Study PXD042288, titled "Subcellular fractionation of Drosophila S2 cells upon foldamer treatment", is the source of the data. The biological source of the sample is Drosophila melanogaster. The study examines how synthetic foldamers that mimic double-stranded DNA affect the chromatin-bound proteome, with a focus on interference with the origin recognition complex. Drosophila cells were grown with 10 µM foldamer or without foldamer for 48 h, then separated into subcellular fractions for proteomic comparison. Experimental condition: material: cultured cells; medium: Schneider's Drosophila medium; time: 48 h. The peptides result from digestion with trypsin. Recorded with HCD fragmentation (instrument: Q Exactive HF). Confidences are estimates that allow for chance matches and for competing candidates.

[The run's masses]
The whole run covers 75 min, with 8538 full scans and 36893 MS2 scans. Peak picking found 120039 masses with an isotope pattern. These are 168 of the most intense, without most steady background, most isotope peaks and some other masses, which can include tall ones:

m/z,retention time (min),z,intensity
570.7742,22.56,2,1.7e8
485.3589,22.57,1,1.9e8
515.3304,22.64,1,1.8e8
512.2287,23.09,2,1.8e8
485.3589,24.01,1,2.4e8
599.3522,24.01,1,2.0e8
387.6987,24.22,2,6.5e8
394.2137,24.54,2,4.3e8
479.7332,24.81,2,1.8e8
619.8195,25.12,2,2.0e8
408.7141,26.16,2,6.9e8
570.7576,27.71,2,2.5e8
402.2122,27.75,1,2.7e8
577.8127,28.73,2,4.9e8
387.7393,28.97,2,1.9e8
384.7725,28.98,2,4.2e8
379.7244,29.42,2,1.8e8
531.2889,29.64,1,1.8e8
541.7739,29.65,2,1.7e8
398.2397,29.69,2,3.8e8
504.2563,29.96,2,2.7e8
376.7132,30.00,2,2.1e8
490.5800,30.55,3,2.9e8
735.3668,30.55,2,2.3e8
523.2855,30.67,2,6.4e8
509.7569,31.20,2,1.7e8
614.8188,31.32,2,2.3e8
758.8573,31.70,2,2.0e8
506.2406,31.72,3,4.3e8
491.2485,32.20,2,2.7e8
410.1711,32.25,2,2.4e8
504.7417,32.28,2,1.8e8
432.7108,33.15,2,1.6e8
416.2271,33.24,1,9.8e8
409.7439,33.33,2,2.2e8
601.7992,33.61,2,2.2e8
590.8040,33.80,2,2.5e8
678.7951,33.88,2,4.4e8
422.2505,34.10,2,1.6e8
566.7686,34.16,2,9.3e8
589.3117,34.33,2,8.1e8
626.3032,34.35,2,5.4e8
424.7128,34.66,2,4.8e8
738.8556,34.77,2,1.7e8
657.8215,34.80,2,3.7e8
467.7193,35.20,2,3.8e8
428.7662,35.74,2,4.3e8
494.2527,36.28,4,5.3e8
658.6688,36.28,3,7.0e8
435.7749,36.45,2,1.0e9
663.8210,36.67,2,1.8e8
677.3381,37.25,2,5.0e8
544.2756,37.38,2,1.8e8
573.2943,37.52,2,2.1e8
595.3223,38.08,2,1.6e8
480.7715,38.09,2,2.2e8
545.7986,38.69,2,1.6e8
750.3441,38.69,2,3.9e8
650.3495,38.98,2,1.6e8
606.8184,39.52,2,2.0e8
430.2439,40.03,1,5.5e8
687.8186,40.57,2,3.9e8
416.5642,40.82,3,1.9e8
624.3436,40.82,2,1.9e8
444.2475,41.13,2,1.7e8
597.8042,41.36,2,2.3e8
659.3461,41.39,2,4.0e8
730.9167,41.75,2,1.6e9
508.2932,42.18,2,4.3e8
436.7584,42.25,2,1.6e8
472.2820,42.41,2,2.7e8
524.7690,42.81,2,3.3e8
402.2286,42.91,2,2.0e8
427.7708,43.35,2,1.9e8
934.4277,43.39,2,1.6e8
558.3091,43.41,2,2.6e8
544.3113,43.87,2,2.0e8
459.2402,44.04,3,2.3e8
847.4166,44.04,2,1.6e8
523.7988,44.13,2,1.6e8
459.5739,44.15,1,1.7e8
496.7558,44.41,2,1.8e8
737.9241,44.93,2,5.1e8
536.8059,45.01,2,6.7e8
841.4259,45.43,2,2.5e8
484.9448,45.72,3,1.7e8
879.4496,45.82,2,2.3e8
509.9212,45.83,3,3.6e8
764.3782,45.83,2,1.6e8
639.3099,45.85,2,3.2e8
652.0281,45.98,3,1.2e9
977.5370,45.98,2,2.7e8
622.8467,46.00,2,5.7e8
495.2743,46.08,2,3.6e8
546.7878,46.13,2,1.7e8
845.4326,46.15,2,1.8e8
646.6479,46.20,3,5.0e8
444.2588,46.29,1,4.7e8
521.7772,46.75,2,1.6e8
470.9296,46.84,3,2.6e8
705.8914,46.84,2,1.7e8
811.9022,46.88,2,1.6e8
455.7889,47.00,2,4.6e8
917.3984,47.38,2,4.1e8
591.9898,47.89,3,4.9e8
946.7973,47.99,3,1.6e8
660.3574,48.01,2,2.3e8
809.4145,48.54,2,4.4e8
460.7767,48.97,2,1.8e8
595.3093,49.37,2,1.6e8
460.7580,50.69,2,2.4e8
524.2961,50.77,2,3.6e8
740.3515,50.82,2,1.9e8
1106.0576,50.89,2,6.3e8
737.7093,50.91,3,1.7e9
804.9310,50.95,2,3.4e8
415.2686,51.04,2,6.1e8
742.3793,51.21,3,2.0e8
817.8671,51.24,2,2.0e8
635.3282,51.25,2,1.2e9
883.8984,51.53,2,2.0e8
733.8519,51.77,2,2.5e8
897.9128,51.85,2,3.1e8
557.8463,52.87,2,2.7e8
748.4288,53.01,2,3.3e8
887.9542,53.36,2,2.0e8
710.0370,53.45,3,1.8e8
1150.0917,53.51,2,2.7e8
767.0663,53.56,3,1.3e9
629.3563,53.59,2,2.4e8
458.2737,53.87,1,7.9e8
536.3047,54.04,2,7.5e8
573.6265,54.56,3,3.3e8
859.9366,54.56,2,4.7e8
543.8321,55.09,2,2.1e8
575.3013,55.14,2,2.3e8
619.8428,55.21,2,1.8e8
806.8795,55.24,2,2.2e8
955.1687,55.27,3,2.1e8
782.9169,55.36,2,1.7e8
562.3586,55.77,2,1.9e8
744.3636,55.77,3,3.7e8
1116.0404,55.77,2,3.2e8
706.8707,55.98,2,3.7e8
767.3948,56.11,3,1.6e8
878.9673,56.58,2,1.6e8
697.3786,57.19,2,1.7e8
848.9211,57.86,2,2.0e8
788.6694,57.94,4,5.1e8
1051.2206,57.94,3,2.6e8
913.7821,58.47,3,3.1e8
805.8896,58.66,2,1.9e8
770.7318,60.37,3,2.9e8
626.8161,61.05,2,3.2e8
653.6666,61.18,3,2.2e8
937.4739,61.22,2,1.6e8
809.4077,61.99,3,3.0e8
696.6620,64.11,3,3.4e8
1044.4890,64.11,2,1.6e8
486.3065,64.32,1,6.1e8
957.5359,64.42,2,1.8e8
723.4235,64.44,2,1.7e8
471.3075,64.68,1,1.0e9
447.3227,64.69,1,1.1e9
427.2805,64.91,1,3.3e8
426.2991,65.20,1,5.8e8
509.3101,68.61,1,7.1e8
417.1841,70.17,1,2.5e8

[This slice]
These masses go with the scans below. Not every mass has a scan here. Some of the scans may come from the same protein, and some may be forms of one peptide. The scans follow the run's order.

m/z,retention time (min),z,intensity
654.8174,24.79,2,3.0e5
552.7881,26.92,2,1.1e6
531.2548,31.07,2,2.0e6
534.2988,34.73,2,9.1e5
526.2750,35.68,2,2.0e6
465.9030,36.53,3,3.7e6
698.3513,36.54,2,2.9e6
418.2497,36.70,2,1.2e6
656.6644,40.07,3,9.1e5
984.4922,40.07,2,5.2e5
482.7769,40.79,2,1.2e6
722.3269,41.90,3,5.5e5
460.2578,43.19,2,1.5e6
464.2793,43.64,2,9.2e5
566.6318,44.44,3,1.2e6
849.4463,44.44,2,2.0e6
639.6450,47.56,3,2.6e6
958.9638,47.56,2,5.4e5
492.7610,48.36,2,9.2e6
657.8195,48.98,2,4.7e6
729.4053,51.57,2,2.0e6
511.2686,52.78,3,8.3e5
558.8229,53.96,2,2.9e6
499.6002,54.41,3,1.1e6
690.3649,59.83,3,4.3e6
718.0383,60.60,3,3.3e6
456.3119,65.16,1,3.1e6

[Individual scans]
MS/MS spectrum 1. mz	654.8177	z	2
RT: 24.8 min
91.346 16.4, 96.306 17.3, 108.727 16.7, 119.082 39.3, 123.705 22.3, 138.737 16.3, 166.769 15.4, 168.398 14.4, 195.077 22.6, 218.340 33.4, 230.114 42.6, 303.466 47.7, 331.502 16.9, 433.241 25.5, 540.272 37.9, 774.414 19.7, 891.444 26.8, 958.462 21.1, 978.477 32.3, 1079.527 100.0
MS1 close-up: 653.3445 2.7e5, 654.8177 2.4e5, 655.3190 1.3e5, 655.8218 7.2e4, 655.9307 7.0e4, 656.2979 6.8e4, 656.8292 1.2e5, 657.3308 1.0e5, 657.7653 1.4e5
Peptide: TQTSSEELSAQK
Probability correct: 0.90
Fragment matches:
m/z 1079.53: y10
m/z 230.11: b2
m/z 540.27: y10++
m/z 978.48: y9
m/z 891.44: y8
m/z 433.24: y4

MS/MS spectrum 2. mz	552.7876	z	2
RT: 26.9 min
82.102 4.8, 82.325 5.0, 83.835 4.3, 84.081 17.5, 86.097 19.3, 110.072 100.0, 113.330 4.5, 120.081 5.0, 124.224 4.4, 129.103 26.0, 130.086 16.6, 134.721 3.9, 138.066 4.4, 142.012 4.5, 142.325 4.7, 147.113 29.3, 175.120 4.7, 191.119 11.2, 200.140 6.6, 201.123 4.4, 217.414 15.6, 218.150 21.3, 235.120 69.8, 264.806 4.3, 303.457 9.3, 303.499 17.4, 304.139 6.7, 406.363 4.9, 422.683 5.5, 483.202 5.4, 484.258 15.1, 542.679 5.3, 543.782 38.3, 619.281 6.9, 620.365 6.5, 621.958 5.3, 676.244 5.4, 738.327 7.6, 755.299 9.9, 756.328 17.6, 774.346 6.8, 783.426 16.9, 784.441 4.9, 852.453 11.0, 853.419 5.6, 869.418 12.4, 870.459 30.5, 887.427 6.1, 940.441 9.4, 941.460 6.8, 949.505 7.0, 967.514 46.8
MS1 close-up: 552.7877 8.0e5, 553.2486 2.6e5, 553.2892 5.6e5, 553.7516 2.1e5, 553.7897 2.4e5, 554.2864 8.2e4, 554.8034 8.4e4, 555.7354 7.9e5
Peptide: HPSYTSTLAK
Probability correct: 0.99
Fragment matches:
m/z 110.07: imm H
m/z 235.12: b2
m/z 967.51: y9
m/z 543.78: prec-H2O++
m/z 870.46: y8
m/z 147.11: y1
m/z 129.10: y1-H2O
m/z 218.15: y2
m/z 86.10: imm L/I
m/z 756.33: b7-H2O
m/z 84.08: imm K-NH3
m/z 783.43: y7
m/z 130.09: y1-NH3
m/z 484.26: y9++
m/z 869.42: b8-H2O
m/z 852.45: y8-H2O
m/z 949.51: y9-H2O
m/z 774.35: b7
m/z 304.14: b3-H2O
m/z 200.14: y2-H2O
m/z 620.37: y6
m/z 887.43: b8
m/z 201.12: y2-NH3

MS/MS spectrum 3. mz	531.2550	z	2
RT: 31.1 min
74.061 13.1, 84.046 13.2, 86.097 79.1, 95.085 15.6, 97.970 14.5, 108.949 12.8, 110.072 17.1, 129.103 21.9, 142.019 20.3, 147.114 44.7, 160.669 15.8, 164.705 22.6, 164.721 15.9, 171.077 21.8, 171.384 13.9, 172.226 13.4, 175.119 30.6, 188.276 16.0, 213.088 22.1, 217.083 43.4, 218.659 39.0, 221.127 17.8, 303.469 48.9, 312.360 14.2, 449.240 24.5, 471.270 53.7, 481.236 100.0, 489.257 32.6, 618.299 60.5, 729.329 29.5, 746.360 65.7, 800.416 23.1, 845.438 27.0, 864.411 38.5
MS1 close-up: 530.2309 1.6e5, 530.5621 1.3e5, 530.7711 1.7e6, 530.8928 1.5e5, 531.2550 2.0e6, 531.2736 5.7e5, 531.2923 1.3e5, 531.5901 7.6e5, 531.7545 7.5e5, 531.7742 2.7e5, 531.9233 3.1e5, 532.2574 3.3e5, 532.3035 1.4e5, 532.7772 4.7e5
Peptide: TDVQEWQR
Probability correct: 0.99
Fragment matches:
m/z 746.36: y5
m/z 618.30: y4
m/z 217.08: b2
m/z 489.26: y3
m/z 175.12: y1
m/z 729.33: y5-NH3
m/z 845.44: y6
m/z 84.05: imm E-H2O
m/z 74.06: a1

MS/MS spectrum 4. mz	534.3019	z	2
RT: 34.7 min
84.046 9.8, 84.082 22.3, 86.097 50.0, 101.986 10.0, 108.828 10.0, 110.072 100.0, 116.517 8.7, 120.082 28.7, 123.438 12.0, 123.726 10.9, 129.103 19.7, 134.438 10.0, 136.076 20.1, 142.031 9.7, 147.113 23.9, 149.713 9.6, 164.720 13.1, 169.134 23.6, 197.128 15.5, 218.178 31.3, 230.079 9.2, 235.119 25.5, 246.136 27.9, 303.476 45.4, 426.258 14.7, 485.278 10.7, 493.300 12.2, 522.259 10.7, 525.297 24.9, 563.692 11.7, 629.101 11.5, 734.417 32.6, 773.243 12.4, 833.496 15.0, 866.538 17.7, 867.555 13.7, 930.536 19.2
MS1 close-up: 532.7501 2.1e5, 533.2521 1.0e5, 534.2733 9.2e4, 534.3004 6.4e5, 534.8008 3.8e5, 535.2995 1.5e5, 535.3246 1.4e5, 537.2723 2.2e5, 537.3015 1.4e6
Peptide: HPVVLDM(+15.99)LK
Probability correct: 0.99
Fragment matches:
m/z 110.07: imm H
m/z 86.10: imm L/I
m/z 734.42: y6
m/z 235.12: b2
m/z 525.30: prec-H2O++
m/z 147.11: y1
m/z 169.13: internal-PV-CO
m/z 84.08: imm K-NH3
m/z 129.10: y1-H2O
m/z 930.54: y8
m/z 866.54: y8-CH4SO
m/z 197.13: internal-PV
m/z 833.50: y7
m/z 522.26: y4

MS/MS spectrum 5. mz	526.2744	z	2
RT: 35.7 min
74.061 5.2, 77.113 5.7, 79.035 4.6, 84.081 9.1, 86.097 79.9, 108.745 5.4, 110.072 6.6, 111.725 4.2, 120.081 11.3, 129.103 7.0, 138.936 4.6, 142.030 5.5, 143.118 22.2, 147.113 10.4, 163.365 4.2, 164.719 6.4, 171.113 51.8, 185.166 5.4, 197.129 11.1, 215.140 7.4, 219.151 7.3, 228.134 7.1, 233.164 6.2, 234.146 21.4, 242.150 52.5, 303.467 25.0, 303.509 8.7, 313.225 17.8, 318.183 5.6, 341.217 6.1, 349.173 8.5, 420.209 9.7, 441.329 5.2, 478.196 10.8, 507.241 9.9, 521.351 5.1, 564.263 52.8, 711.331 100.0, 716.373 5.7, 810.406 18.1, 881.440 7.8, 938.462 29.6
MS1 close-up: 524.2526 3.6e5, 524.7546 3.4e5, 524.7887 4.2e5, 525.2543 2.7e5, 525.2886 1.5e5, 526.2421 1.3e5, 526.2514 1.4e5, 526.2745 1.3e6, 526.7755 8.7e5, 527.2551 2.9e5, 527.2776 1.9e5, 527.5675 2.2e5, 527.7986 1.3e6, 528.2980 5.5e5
Peptide: LGAVFGSADSK
Probability correct: 0.99
Fragment matches:
m/z 711.33: y7
m/z 86.10: imm L/I
m/z 564.26: y6
m/z 242.15: b3
m/z 171.11: b2
m/z 938.46: y10
m/z 143.12: a2
m/z 234.15: y2
m/z 810.41: y8
m/z 313.23: a4
m/z 120.08: imm F
m/z 147.11: y1
m/z 507.24: y5
m/z 420.21: y4
m/z 84.08: imm K-NH3
m/z 349.17: y3
m/z 881.44: y9
m/z 228.13: internal-GAV
m/z 129.10: y1-H2O
m/z 341.22: b4
m/z 318.18: internal-AVF

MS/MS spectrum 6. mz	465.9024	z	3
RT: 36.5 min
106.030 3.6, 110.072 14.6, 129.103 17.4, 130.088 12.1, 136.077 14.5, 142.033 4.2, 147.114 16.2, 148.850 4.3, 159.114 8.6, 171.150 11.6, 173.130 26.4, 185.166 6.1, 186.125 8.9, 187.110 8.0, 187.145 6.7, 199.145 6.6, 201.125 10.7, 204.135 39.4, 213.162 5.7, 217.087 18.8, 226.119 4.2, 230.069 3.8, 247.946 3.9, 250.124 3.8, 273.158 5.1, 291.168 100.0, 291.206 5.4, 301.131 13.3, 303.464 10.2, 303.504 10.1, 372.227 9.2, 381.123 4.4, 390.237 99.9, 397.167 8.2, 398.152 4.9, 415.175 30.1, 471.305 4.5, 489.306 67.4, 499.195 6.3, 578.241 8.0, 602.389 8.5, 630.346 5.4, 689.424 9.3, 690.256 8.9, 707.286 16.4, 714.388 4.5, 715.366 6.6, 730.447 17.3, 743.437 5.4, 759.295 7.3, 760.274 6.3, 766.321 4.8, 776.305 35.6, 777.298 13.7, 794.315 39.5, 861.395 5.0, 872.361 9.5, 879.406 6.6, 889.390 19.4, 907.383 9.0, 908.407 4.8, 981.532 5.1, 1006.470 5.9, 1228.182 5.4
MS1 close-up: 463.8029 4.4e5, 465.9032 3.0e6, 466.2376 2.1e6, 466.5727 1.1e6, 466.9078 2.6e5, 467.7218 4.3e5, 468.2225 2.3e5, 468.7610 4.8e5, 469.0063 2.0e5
Peptide: NYHYESLVVSGK
Probability correct: 0.99
Fragment matches:
m/z 291.17: y3
m/z 390.24: y4
m/z 489.31: y5
m/z 794.32: b6
m/z 204.14: y2
m/z 776.31: b6-H2O
m/z 415.18: b3
m/z 173.13: internal-SL-CO
m/z 889.39: b7-H2O
m/z 129.10: y1-H2O
m/z 707.29: b5
m/z 147.11: y1
m/z 110.07: imm H
m/z 136.08: imm Y
m/z 301.13: internal-YH
m/z 130.09: y1-NH3
m/z 171.15: internal-VV-CO
m/z 201.13: internal-SL
m/z 689.42: y7
m/z 372.23: y4-H2O
m/z 186.13: y2-H2O
m/z 690.26: b5-NH3
m/z 602.39: y6
m/z 397.17: b3-H2O
m/z 578.24: b4
m/z 187.11: y2-NH3
m/z 199.15: internal-VV
m/z 185.17: internal-LV-CO
m/z 1006.47: b8
m/z 213.16: internal-LV
m/z 981.53: y9
m/z 273.16: y3-H2O
m/z 398.15: b3-NH3
m/z 766.32: a6

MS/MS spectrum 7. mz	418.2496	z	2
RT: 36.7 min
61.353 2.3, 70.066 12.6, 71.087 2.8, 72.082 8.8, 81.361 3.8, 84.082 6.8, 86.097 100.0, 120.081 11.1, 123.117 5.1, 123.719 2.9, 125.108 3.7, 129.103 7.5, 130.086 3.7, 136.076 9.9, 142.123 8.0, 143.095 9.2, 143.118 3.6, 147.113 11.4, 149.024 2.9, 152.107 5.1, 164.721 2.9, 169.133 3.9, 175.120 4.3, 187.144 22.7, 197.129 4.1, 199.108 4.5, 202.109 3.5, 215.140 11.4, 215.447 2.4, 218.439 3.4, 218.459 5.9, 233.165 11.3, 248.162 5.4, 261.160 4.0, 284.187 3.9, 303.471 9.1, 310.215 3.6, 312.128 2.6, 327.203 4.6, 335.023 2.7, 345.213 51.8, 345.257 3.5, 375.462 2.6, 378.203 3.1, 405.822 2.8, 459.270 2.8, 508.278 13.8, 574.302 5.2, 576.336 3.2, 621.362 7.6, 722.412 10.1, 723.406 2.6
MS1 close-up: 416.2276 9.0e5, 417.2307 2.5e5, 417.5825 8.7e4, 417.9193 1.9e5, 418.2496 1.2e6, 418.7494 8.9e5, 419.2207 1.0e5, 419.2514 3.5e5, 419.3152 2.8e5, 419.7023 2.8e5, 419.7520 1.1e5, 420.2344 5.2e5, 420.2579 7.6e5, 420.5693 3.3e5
Peptide: LTLYPTK
Probability correct: 0.99
Fragment matches:
m/z 86.10: imm L/I
m/z 345.21: y3
m/z 187.14: a2
m/z 508.28: y4
m/z 70.07: imm P
m/z 215.14: b2
m/z 147.11: y1
m/z 722.41: y6
m/z 136.08: imm Y
m/z 621.36: y5
m/z 129.10: y1-H2O
m/z 84.08: imm K-NH3
m/z 248.16: y2
m/z 327.20: y3-H2O
m/z 199.11: internal-PT
m/z 197.13: b2-H2O
m/z 130.09: y1-NH3
m/z 310.22: b3-H2O
m/z 378.20: internal-TLY

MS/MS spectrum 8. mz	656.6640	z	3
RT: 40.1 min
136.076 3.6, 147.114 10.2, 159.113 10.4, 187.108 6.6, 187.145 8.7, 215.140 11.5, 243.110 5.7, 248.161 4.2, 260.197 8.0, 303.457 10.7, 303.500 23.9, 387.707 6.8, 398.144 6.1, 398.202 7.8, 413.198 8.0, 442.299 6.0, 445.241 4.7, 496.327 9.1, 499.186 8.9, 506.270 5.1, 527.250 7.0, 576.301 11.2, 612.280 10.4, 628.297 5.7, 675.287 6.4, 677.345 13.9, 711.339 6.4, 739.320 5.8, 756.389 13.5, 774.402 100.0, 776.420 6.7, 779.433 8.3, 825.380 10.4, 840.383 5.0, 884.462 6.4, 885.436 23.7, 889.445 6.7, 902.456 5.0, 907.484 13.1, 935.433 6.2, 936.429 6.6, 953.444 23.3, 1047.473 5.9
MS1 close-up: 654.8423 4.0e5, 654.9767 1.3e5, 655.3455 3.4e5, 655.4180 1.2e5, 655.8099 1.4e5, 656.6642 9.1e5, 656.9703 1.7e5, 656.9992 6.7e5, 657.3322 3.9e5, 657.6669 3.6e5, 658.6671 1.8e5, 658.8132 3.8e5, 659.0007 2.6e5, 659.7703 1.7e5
Peptide: ITSYM(+15.99)VNQLQPTAQETK
Probability correct: 0.99
Fragment matches:
m/z 774.40: y7
m/z 885.44: y8-NH3
m/z 953.44: b8
m/z 677.35: y6
m/z 756.39: y7-H2O
m/z 215.14: b2
m/z 576.30: y5
m/z 825.38: b7
m/z 612.28: b5
m/z 147.11: y1
m/z 499.19: internal-TSYM(+15.99)
m/z 187.15: a2
m/z 398.20: internal-QPTA
m/z 527.25: internal-PTAQE
m/z 387.71: y7++
m/z 889.45: b8-CH4SO
m/z 936.43: b8-NH3
m/z 884.46: y8-H2O
m/z 711.34: b6
m/z 935.43: b8-H2O
m/z 628.30: internal-PTAQET
m/z 243.11: internal-NQ
m/z 902.46: y8
m/z 248.16: y2
m/z 136.08: imm Y

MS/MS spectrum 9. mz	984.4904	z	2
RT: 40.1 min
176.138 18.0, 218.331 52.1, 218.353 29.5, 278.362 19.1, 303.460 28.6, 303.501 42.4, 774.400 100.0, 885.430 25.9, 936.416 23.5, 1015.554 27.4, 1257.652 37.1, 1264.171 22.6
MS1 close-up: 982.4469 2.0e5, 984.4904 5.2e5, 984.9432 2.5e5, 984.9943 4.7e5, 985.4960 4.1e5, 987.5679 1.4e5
Peptide: ITSYM(+15.99)VNQLQPTAQETK
Probability correct: 0.60
Fragment matches:
m/z 774.40: y7
m/z 1257.65: y11
m/z 1015.55: y9
m/z 885.43: y8-NH3
m/z 936.42: b8-NH3

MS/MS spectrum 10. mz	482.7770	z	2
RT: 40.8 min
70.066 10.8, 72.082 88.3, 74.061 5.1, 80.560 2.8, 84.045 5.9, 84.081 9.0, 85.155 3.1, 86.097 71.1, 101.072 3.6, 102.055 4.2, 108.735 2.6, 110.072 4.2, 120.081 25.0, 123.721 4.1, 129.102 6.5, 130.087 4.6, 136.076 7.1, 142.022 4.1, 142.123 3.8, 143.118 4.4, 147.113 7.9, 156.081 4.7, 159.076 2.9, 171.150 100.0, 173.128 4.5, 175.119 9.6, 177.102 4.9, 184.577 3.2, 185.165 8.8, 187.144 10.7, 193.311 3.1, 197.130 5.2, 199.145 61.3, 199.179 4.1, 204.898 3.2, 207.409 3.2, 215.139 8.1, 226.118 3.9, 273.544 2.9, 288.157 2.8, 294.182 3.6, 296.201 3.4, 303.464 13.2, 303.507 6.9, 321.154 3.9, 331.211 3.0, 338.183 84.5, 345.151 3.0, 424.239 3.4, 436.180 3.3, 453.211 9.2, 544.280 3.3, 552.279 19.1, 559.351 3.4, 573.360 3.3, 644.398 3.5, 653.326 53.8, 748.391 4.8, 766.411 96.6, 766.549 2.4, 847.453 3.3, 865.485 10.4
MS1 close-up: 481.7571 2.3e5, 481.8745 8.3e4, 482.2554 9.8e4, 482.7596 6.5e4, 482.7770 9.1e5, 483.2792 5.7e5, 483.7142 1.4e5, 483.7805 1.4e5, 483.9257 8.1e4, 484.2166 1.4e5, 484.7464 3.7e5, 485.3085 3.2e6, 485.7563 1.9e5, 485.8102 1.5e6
Peptide: VVLTVDYR
Probability correct: 0.99
Fragment matches:
m/z 171.15: a2
m/z 766.41: y6
m/z 72.08: imm V
m/z 338.18: y2
m/z 86.10: imm L/I
m/z 199.15: b2
m/z 653.33: y5
m/z 552.28: y4
m/z 187.14: internal-LT-CO
m/z 865.49: y7
m/z 175.12: y1
m/z 453.21: y3
m/z 215.14: internal-LT
m/z 136.08: imm Y
m/z 197.13: internal-LT-H2O
m/z 74.06: imm T
m/z 321.15: y2-NH3
m/z 424.24: y7-H2O++
m/z 436.18: y3-NH3

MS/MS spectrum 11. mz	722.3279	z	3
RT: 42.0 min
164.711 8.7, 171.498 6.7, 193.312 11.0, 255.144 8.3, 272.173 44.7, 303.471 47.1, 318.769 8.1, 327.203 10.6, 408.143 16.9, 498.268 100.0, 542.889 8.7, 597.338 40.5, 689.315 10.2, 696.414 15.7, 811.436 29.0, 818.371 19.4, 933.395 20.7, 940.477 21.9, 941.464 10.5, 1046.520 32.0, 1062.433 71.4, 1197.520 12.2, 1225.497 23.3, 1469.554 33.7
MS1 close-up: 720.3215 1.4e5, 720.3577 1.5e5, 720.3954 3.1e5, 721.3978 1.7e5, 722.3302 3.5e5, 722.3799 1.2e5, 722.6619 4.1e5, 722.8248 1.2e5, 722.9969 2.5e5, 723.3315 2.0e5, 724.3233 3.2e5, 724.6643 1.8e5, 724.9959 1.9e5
Peptide: DRSQTTEDEYEDVVPEPR
Probability correct: 0.99
Fragment matches:
m/z 498.27: y4
m/z 1062.43: b9
m/z 272.17: y2
m/z 597.34: y5
m/z 1469.55: b12
m/z 811.44: y7
m/z 1225.50: b10
m/z 940.48: y8
m/z 933.40: b8
m/z 818.37: b7
m/z 408.14: internal-DEY
m/z 696.41: y6
m/z 689.32: b6
m/z 255.14: y2-NH3

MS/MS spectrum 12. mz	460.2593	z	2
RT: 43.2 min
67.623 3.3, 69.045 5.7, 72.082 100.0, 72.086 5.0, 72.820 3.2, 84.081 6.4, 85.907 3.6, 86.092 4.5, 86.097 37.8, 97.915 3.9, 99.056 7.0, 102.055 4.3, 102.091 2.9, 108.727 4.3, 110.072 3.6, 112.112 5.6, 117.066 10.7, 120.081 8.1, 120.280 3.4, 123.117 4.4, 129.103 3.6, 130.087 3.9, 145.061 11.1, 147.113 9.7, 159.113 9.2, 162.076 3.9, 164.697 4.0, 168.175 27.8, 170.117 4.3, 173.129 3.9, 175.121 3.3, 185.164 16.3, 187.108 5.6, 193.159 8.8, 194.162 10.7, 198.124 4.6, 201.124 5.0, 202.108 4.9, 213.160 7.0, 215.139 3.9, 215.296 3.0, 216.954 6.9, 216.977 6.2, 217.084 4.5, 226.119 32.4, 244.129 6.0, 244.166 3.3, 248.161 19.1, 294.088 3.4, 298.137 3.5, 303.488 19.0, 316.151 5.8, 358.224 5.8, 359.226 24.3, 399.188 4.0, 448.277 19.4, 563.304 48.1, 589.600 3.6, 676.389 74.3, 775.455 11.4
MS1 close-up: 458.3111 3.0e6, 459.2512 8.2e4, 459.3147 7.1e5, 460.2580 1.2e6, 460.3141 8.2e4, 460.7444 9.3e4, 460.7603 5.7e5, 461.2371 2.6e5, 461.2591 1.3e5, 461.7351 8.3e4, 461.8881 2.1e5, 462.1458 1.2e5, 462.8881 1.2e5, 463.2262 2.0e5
Peptide: GSVLDSLTK
Probability correct: 0.99
Fragment matches:
m/z 72.08: imm V
m/z 676.39: y6
m/z 563.30: y5
m/z 86.10: imm L/I
m/z 226.12: b3-H2O
m/z 448.28: y4
m/z 248.16: y2
m/z 185.16: internal-VL-CO
m/z 775.46: y7
m/z 145.06: b2
m/z 117.07: a2
m/z 147.11: y1
m/z 159.11: internal-SV-CO
m/z 213.16: internal-VL
m/z 84.08: imm K-NH3
m/z 244.13: b3
m/z 316.15: internal-LDS
m/z 187.11: internal-SV
m/z 201.12: internal-SL
m/z 173.13: internal-SL-CO
m/z 215.14: internal-LT
m/z 130.09: y1-NH3
m/z 129.10: y1-H2O
m/z 298.14: internal-LDS-H2O

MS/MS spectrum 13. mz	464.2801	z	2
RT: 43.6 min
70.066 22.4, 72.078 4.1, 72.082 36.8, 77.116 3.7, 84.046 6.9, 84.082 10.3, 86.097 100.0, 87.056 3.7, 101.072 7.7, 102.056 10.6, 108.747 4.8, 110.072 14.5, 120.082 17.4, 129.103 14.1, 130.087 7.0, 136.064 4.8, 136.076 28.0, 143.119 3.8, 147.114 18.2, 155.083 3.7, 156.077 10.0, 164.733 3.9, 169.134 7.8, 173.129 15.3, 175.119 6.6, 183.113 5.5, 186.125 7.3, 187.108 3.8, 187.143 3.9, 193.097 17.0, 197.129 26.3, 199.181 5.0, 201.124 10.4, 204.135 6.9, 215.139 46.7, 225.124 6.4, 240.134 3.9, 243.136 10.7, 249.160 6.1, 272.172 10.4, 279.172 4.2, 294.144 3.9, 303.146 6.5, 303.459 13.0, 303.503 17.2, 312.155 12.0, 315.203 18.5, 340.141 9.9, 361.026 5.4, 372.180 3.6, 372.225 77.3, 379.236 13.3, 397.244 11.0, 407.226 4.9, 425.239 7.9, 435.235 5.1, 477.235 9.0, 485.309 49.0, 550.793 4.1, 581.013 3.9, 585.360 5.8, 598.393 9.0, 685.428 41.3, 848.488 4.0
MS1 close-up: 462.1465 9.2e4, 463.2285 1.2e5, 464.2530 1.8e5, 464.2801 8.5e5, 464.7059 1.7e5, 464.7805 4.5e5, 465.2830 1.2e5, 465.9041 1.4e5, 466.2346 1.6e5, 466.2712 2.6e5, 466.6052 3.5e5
Peptide: ELSLLGPAK
Probability correct: 0.99
Fragment matches:
m/z 86.10: imm L/I
m/z 372.23: y4
m/z 485.31: y5
m/z 215.14: a2
m/z 685.43: y7
m/z 70.07: imm P
m/z 315.20: y3
m/z 147.11: y1
m/z 129.10: y1-H2O
m/z 312.16: b3-H2O
m/z 243.14: b2
m/z 102.06: a1
m/z 201.12: y2-NH3
m/z 84.08: imm K-NH3
m/z 598.39: y6
m/z 425.24: b4-H2O
m/z 130.09: y1-NH3
m/z 84.05: imm E-H2O
m/z 225.12: b2-H2O
m/z 155.08: internal-GP

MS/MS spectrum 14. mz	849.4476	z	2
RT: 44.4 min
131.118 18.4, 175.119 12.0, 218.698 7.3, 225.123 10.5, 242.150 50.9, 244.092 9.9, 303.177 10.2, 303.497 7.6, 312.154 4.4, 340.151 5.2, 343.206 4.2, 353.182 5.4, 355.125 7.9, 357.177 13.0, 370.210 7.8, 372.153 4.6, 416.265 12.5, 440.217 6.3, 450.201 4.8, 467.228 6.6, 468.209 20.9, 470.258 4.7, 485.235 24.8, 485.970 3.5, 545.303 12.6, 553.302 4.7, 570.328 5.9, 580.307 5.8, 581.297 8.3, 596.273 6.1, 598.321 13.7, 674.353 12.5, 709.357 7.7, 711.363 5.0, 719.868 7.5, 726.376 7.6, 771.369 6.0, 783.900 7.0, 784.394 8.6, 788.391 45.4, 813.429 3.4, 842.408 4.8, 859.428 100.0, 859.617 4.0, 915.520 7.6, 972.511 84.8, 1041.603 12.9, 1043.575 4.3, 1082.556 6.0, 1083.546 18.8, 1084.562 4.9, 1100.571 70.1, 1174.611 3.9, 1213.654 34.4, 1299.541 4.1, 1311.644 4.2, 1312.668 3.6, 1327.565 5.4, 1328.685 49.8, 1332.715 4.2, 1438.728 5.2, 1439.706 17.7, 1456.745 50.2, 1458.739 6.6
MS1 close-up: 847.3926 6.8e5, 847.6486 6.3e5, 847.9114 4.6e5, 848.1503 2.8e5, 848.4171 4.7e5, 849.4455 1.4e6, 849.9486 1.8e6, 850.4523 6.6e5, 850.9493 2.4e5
Peptide: LQQDLQLANEEIQR
Probability correct: 0.99
Fragment matches:
m/z 859.43: y7
m/z 972.51: y8
m/z 1100.57: y9
m/z 242.15: b2
m/z 1456.75: y12
m/z 1328.69: y11
m/z 788.39: y6
m/z 1213.65: y10
m/z 485.24: b4
m/z 468.21: b4-NH3
m/z 1083.55: y9-NH3
m/z 1439.71: y12-NH3
m/z 598.32: b5
m/z 357.18: internal-QDL
m/z 545.30: y4
m/z 416.27: y3
m/z 674.35: y5
m/z 175.12: y1
m/z 225.12: b2-NH3
m/z 303.18: y2
m/z 244.09: internal-QD
m/z 784.39: y13-NH3++
m/z 581.30: b5-NH3
m/z 370.21: b3
m/z 709.36: b6-NH3
m/z 726.38: b6
m/z 719.87: y12-H2O++
m/z 783.90: y13-H2O++
m/z 467.23: b4-H2O
m/z 771.37: y6-NH3
m/z 1082.56: y9-H2O
m/z 570.33: a5
m/z 580.31: b5-H2O
m/z 353.18: b3-NH3
m/z 1438.73: y12-H2O
m/z 842.41: y7-NH3
m/z 470.26: internal-DLQL
m/z 372.15: internal-QQD
m/z 1311.64: y11-NH3

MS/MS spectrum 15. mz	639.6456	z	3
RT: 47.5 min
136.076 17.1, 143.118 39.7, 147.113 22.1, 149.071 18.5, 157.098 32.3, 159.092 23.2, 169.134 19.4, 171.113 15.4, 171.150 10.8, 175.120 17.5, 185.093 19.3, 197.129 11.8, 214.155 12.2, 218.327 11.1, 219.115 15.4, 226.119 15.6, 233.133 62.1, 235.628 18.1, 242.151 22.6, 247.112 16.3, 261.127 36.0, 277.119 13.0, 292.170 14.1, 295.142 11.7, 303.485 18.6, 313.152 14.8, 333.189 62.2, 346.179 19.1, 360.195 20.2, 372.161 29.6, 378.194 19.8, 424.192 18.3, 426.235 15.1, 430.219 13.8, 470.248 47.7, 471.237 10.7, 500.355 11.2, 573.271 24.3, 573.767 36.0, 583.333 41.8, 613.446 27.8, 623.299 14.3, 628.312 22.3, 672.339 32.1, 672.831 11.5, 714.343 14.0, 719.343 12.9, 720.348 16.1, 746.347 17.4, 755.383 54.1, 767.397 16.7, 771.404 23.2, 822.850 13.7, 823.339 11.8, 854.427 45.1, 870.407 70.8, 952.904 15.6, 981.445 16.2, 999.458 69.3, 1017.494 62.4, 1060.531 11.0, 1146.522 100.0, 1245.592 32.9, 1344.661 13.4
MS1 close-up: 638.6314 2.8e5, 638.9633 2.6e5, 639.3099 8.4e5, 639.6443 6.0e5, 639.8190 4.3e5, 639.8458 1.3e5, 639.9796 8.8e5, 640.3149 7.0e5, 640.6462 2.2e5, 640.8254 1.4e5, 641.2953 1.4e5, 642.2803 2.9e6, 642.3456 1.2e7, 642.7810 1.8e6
Peptide: SPQLM(+15.99)VVFEDGDLHSAR
Probability correct: 0.99
Fragment matches:
m/z 1146.52: y10
m/z 870.41: y8
m/z 999.46: y9
m/z 333.19: y3
m/z 755.38: y7
m/z 470.25: y4
m/z 583.33: y5
m/z 573.77: y10++
m/z 1245.59: y11
m/z 157.10: a2
m/z 672.34: b6
m/z 573.27: b5
m/z 771.40: b7
m/z 242.15: internal-QL
m/z 360.20: internal-LM(+15.99)V
m/z 378.19: y7++
m/z 185.09: b2
m/z 346.18: internal-M(+15.99)VV
m/z 235.63: y4++
m/z 175.12: y1
m/z 746.35: y13++
m/z 247.11: internal-M(+15.99)V
m/z 981.45: y9-H2O
m/z 226.12: internal-PQ
m/z 219.12: internal-M(+15.99)V-CO
m/z 426.24: b4
m/z 313.15: b3
m/z 623.30: y11++
m/z 292.17: y5++
m/z 1344.66: y12
m/z 277.12: internal-FE
m/z 214.16: internal-QL-CO
m/z 295.14: b3-H2O
m/z 672.83: y12++
Looks chimeric with: M(+15.99)LYSSSFDALK (2+, m/z 639.31): y1 147.11, b2 261.13, b3 424.19, y7 767.40, y8 854.43, y9 1017.49

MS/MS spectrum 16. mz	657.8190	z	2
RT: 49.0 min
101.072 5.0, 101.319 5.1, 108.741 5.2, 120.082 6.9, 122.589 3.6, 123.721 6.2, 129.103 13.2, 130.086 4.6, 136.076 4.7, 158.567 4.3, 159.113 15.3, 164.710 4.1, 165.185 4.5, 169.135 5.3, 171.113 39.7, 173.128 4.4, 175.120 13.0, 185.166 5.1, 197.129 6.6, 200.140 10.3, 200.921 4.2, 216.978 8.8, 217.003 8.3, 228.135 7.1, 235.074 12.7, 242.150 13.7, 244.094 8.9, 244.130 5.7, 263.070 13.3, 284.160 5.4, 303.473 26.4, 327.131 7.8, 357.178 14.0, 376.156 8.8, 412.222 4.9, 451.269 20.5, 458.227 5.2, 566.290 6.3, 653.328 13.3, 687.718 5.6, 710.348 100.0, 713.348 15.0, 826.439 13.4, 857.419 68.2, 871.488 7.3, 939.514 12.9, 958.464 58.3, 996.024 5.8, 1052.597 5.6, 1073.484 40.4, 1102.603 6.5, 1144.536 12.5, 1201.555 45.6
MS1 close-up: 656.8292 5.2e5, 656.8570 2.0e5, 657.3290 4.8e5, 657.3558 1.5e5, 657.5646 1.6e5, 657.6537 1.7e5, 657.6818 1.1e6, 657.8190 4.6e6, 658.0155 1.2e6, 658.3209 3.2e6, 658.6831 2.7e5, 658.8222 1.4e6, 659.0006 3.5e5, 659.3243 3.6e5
Peptide: LGADTFGSDYLR
Probability correct: 0.99
Fragment matches:
m/z 710.35: y6
m/z 857.42: y7
m/z 958.46: y8
m/z 1201.56: y11
m/z 1073.48: y9
m/z 171.11: b2
m/z 451.27: y3
m/z 357.18: b4
m/z 242.15: b3
m/z 653.33: y5
m/z 175.12: y1
m/z 1144.54: y10
m/z 244.09: internal-GAD
m/z 120.08: imm F
m/z 566.29: y4
m/z 458.23: b5
m/z 136.08: imm Y

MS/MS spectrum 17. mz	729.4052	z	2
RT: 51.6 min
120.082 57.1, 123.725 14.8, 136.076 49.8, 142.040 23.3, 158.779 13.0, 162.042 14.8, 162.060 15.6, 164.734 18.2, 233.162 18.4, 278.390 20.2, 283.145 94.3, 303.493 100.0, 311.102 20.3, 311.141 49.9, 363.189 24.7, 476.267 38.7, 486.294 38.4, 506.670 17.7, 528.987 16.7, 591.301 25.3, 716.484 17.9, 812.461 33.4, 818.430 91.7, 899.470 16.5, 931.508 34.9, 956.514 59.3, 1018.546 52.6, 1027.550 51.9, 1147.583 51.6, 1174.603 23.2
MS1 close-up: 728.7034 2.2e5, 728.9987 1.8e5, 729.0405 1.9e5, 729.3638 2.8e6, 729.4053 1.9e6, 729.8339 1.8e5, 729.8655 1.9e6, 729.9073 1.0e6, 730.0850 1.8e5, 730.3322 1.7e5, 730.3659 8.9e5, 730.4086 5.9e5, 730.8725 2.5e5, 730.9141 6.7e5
Peptide: GLLFAGSPTQPELK
Probability correct: 0.90
Fragment matches:
m/z 956.51: y9
m/z 120.08: imm F
m/z 1027.55: y10
m/z 486.29: y4
m/z 812.46: y7
m/z 1174.60: y11
m/z 899.47: y8
Looks chimeric with: FYESLGAVDLTDK (2+, m/z 729.36): b2 311.14, y3 363.19, y5 591.30, y8 818.43, y9 931.51, y10 1018.55, y11 1147.58

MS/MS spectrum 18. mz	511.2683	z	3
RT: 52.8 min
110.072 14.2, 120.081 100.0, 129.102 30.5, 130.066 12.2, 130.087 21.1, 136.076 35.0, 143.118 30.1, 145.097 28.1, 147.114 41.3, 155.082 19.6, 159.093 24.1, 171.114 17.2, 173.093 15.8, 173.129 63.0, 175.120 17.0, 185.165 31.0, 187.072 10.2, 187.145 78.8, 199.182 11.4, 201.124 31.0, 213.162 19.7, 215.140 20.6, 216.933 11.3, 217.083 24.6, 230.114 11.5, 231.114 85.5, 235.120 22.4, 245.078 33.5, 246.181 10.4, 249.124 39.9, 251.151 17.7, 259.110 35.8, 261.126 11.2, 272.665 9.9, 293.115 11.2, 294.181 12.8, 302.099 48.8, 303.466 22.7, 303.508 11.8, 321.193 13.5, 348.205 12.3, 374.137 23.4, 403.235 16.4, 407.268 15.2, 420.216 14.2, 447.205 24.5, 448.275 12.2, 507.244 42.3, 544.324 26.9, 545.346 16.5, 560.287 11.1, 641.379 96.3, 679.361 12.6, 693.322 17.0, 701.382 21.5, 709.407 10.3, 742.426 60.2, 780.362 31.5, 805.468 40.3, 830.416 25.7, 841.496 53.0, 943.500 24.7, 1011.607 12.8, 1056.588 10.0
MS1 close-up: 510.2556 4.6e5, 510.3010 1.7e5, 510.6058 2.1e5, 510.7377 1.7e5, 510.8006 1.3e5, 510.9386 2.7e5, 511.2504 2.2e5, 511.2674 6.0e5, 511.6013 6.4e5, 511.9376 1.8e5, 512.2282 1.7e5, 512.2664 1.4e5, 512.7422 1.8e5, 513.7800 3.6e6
Peptide: EFDEGLVTPHLFK
Probability correct: 0.90
Fragment matches:
m/z 120.08: imm F
m/z 641.38: y5
m/z 742.43: y6
m/z 841.50: y7
m/z 302.10: internal-DEG
m/z 147.11: y1
m/z 249.12: a2
m/z 259.11: b2-H2O
m/z 129.10: y1-H2O
m/z 544.32: y4
m/z 374.14: b3-H2O
m/z 130.09: y1-NH3
m/z 407.27: y3
m/z 110.07: imm H
m/z 321.19: y5++
m/z 294.18: y2
m/z 1011.61: y9
m/z 348.21: internal-PHL
m/z 272.67: y4++

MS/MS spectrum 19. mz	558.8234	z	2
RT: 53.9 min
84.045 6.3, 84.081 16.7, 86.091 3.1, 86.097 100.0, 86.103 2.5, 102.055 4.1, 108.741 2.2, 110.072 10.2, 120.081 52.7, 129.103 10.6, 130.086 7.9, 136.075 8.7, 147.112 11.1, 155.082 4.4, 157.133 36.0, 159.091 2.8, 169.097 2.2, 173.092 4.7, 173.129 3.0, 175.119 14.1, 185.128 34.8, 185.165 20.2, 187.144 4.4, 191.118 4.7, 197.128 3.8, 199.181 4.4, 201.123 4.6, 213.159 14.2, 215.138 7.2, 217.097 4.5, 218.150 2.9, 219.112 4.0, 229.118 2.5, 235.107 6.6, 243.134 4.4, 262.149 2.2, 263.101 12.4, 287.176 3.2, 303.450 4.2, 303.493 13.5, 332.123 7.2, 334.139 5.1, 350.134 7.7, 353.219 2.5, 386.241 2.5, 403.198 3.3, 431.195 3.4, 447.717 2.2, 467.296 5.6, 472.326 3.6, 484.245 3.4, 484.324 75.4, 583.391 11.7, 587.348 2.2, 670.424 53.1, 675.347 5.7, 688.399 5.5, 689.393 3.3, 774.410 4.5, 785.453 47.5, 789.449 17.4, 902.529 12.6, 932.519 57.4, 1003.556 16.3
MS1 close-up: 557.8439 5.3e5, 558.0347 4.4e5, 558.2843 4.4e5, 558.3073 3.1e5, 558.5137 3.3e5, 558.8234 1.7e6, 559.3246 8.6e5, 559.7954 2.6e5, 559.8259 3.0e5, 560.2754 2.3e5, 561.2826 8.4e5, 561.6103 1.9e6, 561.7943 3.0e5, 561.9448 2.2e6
Peptide: LAFDSVPVLR
Probability correct: 0.99
Fragment matches:
m/z 86.10: imm L/I
m/z 484.32: y4
m/z 932.52: y8
m/z 670.42: y6
m/z 120.08: imm F
m/z 785.45: y7
m/z 157.13: a2
m/z 185.13: b2
m/z 1003.56: y9
m/z 175.12: y1
m/z 263.10: internal-FD
m/z 583.39: y5
m/z 350.13: internal-FDS
m/z 332.12: internal-FDS-H2O
m/z 235.11: internal-FD-CO
m/z 467.30: y4-NH3
m/z 334.14: internal-AFD
m/z 191.12: internal-AF-CO
m/z 219.11: internal-AF
m/z 197.13: internal-VP
Looks chimeric with: VLITTDLLAR (2+, m/z 557.85): b2 213.16, y4 472.33, y5 587.35, y6 688.40, y7 789.45, y8 902.53

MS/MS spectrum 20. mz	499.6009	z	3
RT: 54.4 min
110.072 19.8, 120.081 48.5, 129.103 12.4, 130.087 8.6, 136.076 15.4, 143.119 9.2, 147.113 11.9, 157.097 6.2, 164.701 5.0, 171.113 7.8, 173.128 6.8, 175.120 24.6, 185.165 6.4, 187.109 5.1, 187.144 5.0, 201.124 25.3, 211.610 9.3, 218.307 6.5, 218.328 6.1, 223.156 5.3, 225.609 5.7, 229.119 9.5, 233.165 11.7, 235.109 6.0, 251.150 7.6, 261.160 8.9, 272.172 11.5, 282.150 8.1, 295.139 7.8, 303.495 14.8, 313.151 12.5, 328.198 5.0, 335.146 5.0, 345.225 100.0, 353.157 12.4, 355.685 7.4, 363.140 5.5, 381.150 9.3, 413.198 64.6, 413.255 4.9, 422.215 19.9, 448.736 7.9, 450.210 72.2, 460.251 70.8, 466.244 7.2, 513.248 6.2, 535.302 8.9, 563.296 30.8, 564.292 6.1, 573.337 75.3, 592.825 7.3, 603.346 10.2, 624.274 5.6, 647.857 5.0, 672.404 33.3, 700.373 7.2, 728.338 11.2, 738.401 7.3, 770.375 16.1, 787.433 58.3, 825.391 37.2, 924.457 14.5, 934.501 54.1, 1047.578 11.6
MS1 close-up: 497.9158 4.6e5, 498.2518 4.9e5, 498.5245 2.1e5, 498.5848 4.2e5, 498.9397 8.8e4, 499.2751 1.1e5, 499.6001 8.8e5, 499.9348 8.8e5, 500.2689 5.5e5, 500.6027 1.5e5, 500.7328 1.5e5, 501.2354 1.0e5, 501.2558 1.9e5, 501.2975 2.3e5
Peptide: PSQHIFDVLDGIR
Probability correct: 0.99
Fragment matches:
m/z 345.23: y3
m/z 573.34: y5
m/z 450.21: b4
m/z 460.25: y4
m/z 413.20: b7++
m/z 787.43: y7
m/z 934.50: y8
m/z 120.08: imm F
m/z 825.39: b7
m/z 672.40: y6
m/z 563.30: b5
m/z 201.12: internal-LD-CO
m/z 175.12: y1
m/z 422.22: a4
m/z 110.07: imm H
m/z 924.46: b8
m/z 313.15: b3
m/z 353.16: internal-SQH
m/z 233.17: internal-IF-CO
m/z 1047.58: y9
m/z 229.12: internal-LD
m/z 143.12: internal-GI-CO
m/z 535.30: a5
m/z 261.16: internal-IF
m/z 282.15: b5++
m/z 295.14: b3-H2O
m/z 171.11: internal-GI
m/z 251.15: internal-HI
m/z 355.69: b6++
m/z 592.83: y10++
m/z 466.24: internal-SQHI
m/z 700.37: y12++
m/z 157.10: a2
m/z 513.25: internal-HIFD
m/z 225.61: b4++
m/z 223.16: internal-HI-CO
m/z 328.20: y3-NH3
m/z 335.15: internal-SQH-H2O

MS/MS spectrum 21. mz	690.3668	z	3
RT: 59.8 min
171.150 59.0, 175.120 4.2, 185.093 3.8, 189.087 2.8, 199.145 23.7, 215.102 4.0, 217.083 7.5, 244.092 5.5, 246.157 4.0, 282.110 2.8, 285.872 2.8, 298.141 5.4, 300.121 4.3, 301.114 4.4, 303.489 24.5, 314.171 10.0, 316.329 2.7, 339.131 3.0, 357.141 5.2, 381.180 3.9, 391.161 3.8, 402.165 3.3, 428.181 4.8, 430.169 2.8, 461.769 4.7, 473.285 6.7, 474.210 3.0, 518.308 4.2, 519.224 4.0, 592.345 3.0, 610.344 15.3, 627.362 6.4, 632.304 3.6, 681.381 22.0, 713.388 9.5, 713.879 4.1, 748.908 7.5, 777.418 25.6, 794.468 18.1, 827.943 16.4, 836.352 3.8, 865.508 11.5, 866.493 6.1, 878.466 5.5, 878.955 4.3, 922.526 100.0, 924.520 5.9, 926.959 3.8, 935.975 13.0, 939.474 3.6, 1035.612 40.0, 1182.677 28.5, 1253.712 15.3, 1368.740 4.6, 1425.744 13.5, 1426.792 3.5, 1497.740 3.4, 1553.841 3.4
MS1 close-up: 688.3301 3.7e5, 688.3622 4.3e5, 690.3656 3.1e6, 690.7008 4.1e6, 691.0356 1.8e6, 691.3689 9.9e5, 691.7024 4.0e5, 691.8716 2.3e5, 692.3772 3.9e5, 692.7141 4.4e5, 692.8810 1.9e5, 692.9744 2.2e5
Peptide: VVDTTGAGDAFIGALAHNLAR
Probability correct: 0.99
Fragment matches:
m/z 922.53: y9
m/z 171.15: a2
m/z 1035.61: y10
m/z 1182.68: y11
m/z 777.42: y16++
m/z 199.15: b2
m/z 681.38: y6
m/z 794.47: y7
m/z 827.94: y17++
m/z 1253.71: y12
m/z 610.34: y5
m/z 935.98: y19++
m/z 865.51: y8
m/z 314.17: b3
m/z 713.39: y14++
m/z 748.91: y15++
m/z 217.08: internal-DT
m/z 473.29: y4
m/z 627.36: y12++
m/z 244.09: internal-AGD
m/z 878.47: y18++
m/z 461.77: y9++
m/z 1368.74: y13
m/z 301.11: internal-GAGD
m/z 175.12: y1
m/z 518.31: y10++
m/z 215.10: internal-VD
m/z 246.16: y2
m/z 391.16: internal-GDAF
m/z 939.47: b20-NH3++
m/z 1553.84: y16
m/z 189.09: internal-DT-CO

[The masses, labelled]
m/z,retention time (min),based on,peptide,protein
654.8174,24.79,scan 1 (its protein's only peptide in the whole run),TQTSSEELSAQK,CoRest (rests on one peptide)
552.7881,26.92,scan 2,HPSYTSTLAK,CG15717-PA (Q9VYG8)
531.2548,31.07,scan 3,TDVQEWQR,HSP20
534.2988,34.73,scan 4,HPVVLDM(+15.99)LK,Adgf-A
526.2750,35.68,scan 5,LGAVFGSADSK,Ribokinase (O77425)
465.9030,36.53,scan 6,NYHYESLVVSGK,CG15717-PA (Q9VYG8)
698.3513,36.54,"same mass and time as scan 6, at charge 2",NYHYESLVVSGK,CG15717-PA (Q9VYG8)
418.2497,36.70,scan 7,LTLYPTK,Adgf-A
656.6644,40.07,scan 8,ITSYM(+15.99)VNQLQPTAQETK,CG15717-PA (Q9VYG8)
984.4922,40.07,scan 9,ITSYM(+15.99)VNQLQPTAQETK (uncertain),"CG15717-PA (Q9VYG8), if the peptide is right"
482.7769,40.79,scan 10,VVLTVDYR,HSP20
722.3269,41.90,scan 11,DRSQTTEDEYEDVVPEPR,GM15464p (C7LAA5)
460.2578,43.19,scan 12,GSVLDSLTK,CG17202
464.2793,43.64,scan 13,ELSLLGPAK,LD20423p (Q9VQJ6)
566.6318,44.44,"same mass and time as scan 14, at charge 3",LQQDLQLANEEIQR,CG17202
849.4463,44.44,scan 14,LQQDLQLANEEIQR,CG17202
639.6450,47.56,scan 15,SPQLM(+15.99)VVFEDGDLHSAR,CG15717-PA (Q9VYG8)
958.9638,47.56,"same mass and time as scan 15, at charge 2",SPQLM(+15.99)VVFEDGDLHSAR,CG15717-PA (Q9VYG8)
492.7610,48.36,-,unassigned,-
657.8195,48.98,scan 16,LGADTFGSDYLR,Ribokinase (O77425)
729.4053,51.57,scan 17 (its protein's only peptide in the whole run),GLLFAGSPTQPELK,Nup214 (rests on one peptide)
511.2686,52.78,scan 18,EFDEGLVTPHLFK,Adgf-A
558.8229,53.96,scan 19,LAFDSVPVLR,HSP20
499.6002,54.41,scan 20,PSQHIFDVLDGIR,Adgf-A
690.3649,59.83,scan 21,VVDTTGAGDAFIGALAHNLAR,Ribokinase (O77425)
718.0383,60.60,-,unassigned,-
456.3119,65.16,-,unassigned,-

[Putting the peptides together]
- Scans 2, 6, 8 and 15: 4 peptides of CG15717-PA (Dmel\CG15717, Q9VYG8). These scans cover residues 13-29, 41-57, 104-113 and 227-238 of its 252 residues. Scan 9 may belong here too.
- Scans 3, 10 and 19: 3 peptides of NudC domain-containing protein 1 (HSP20, Q9VYT5). These scans cover residues 22-31, 98-105 and 150-157 of its 580 residues.
- Scans 4, 7, 18 and 20: 4 peptides of Adenosine deaminase (Adgf-A, Q9VVK5). These scans cover residues 106-131, 222-228 and 421-429 of its 553 residues.
- Scans 5, 16 and 21: 3 peptides of Ribokinase (Dmel\CG13369, O77425). These scans cover residues 63-74, 225-235 and 251-271 of its 304 residues.
- Scans 12 and 14: 2 peptides of c-Myc-binding protein homolog (CG17202, Q9VG76). These scans cover residues 20-28 and 62-75 of its 181 residues.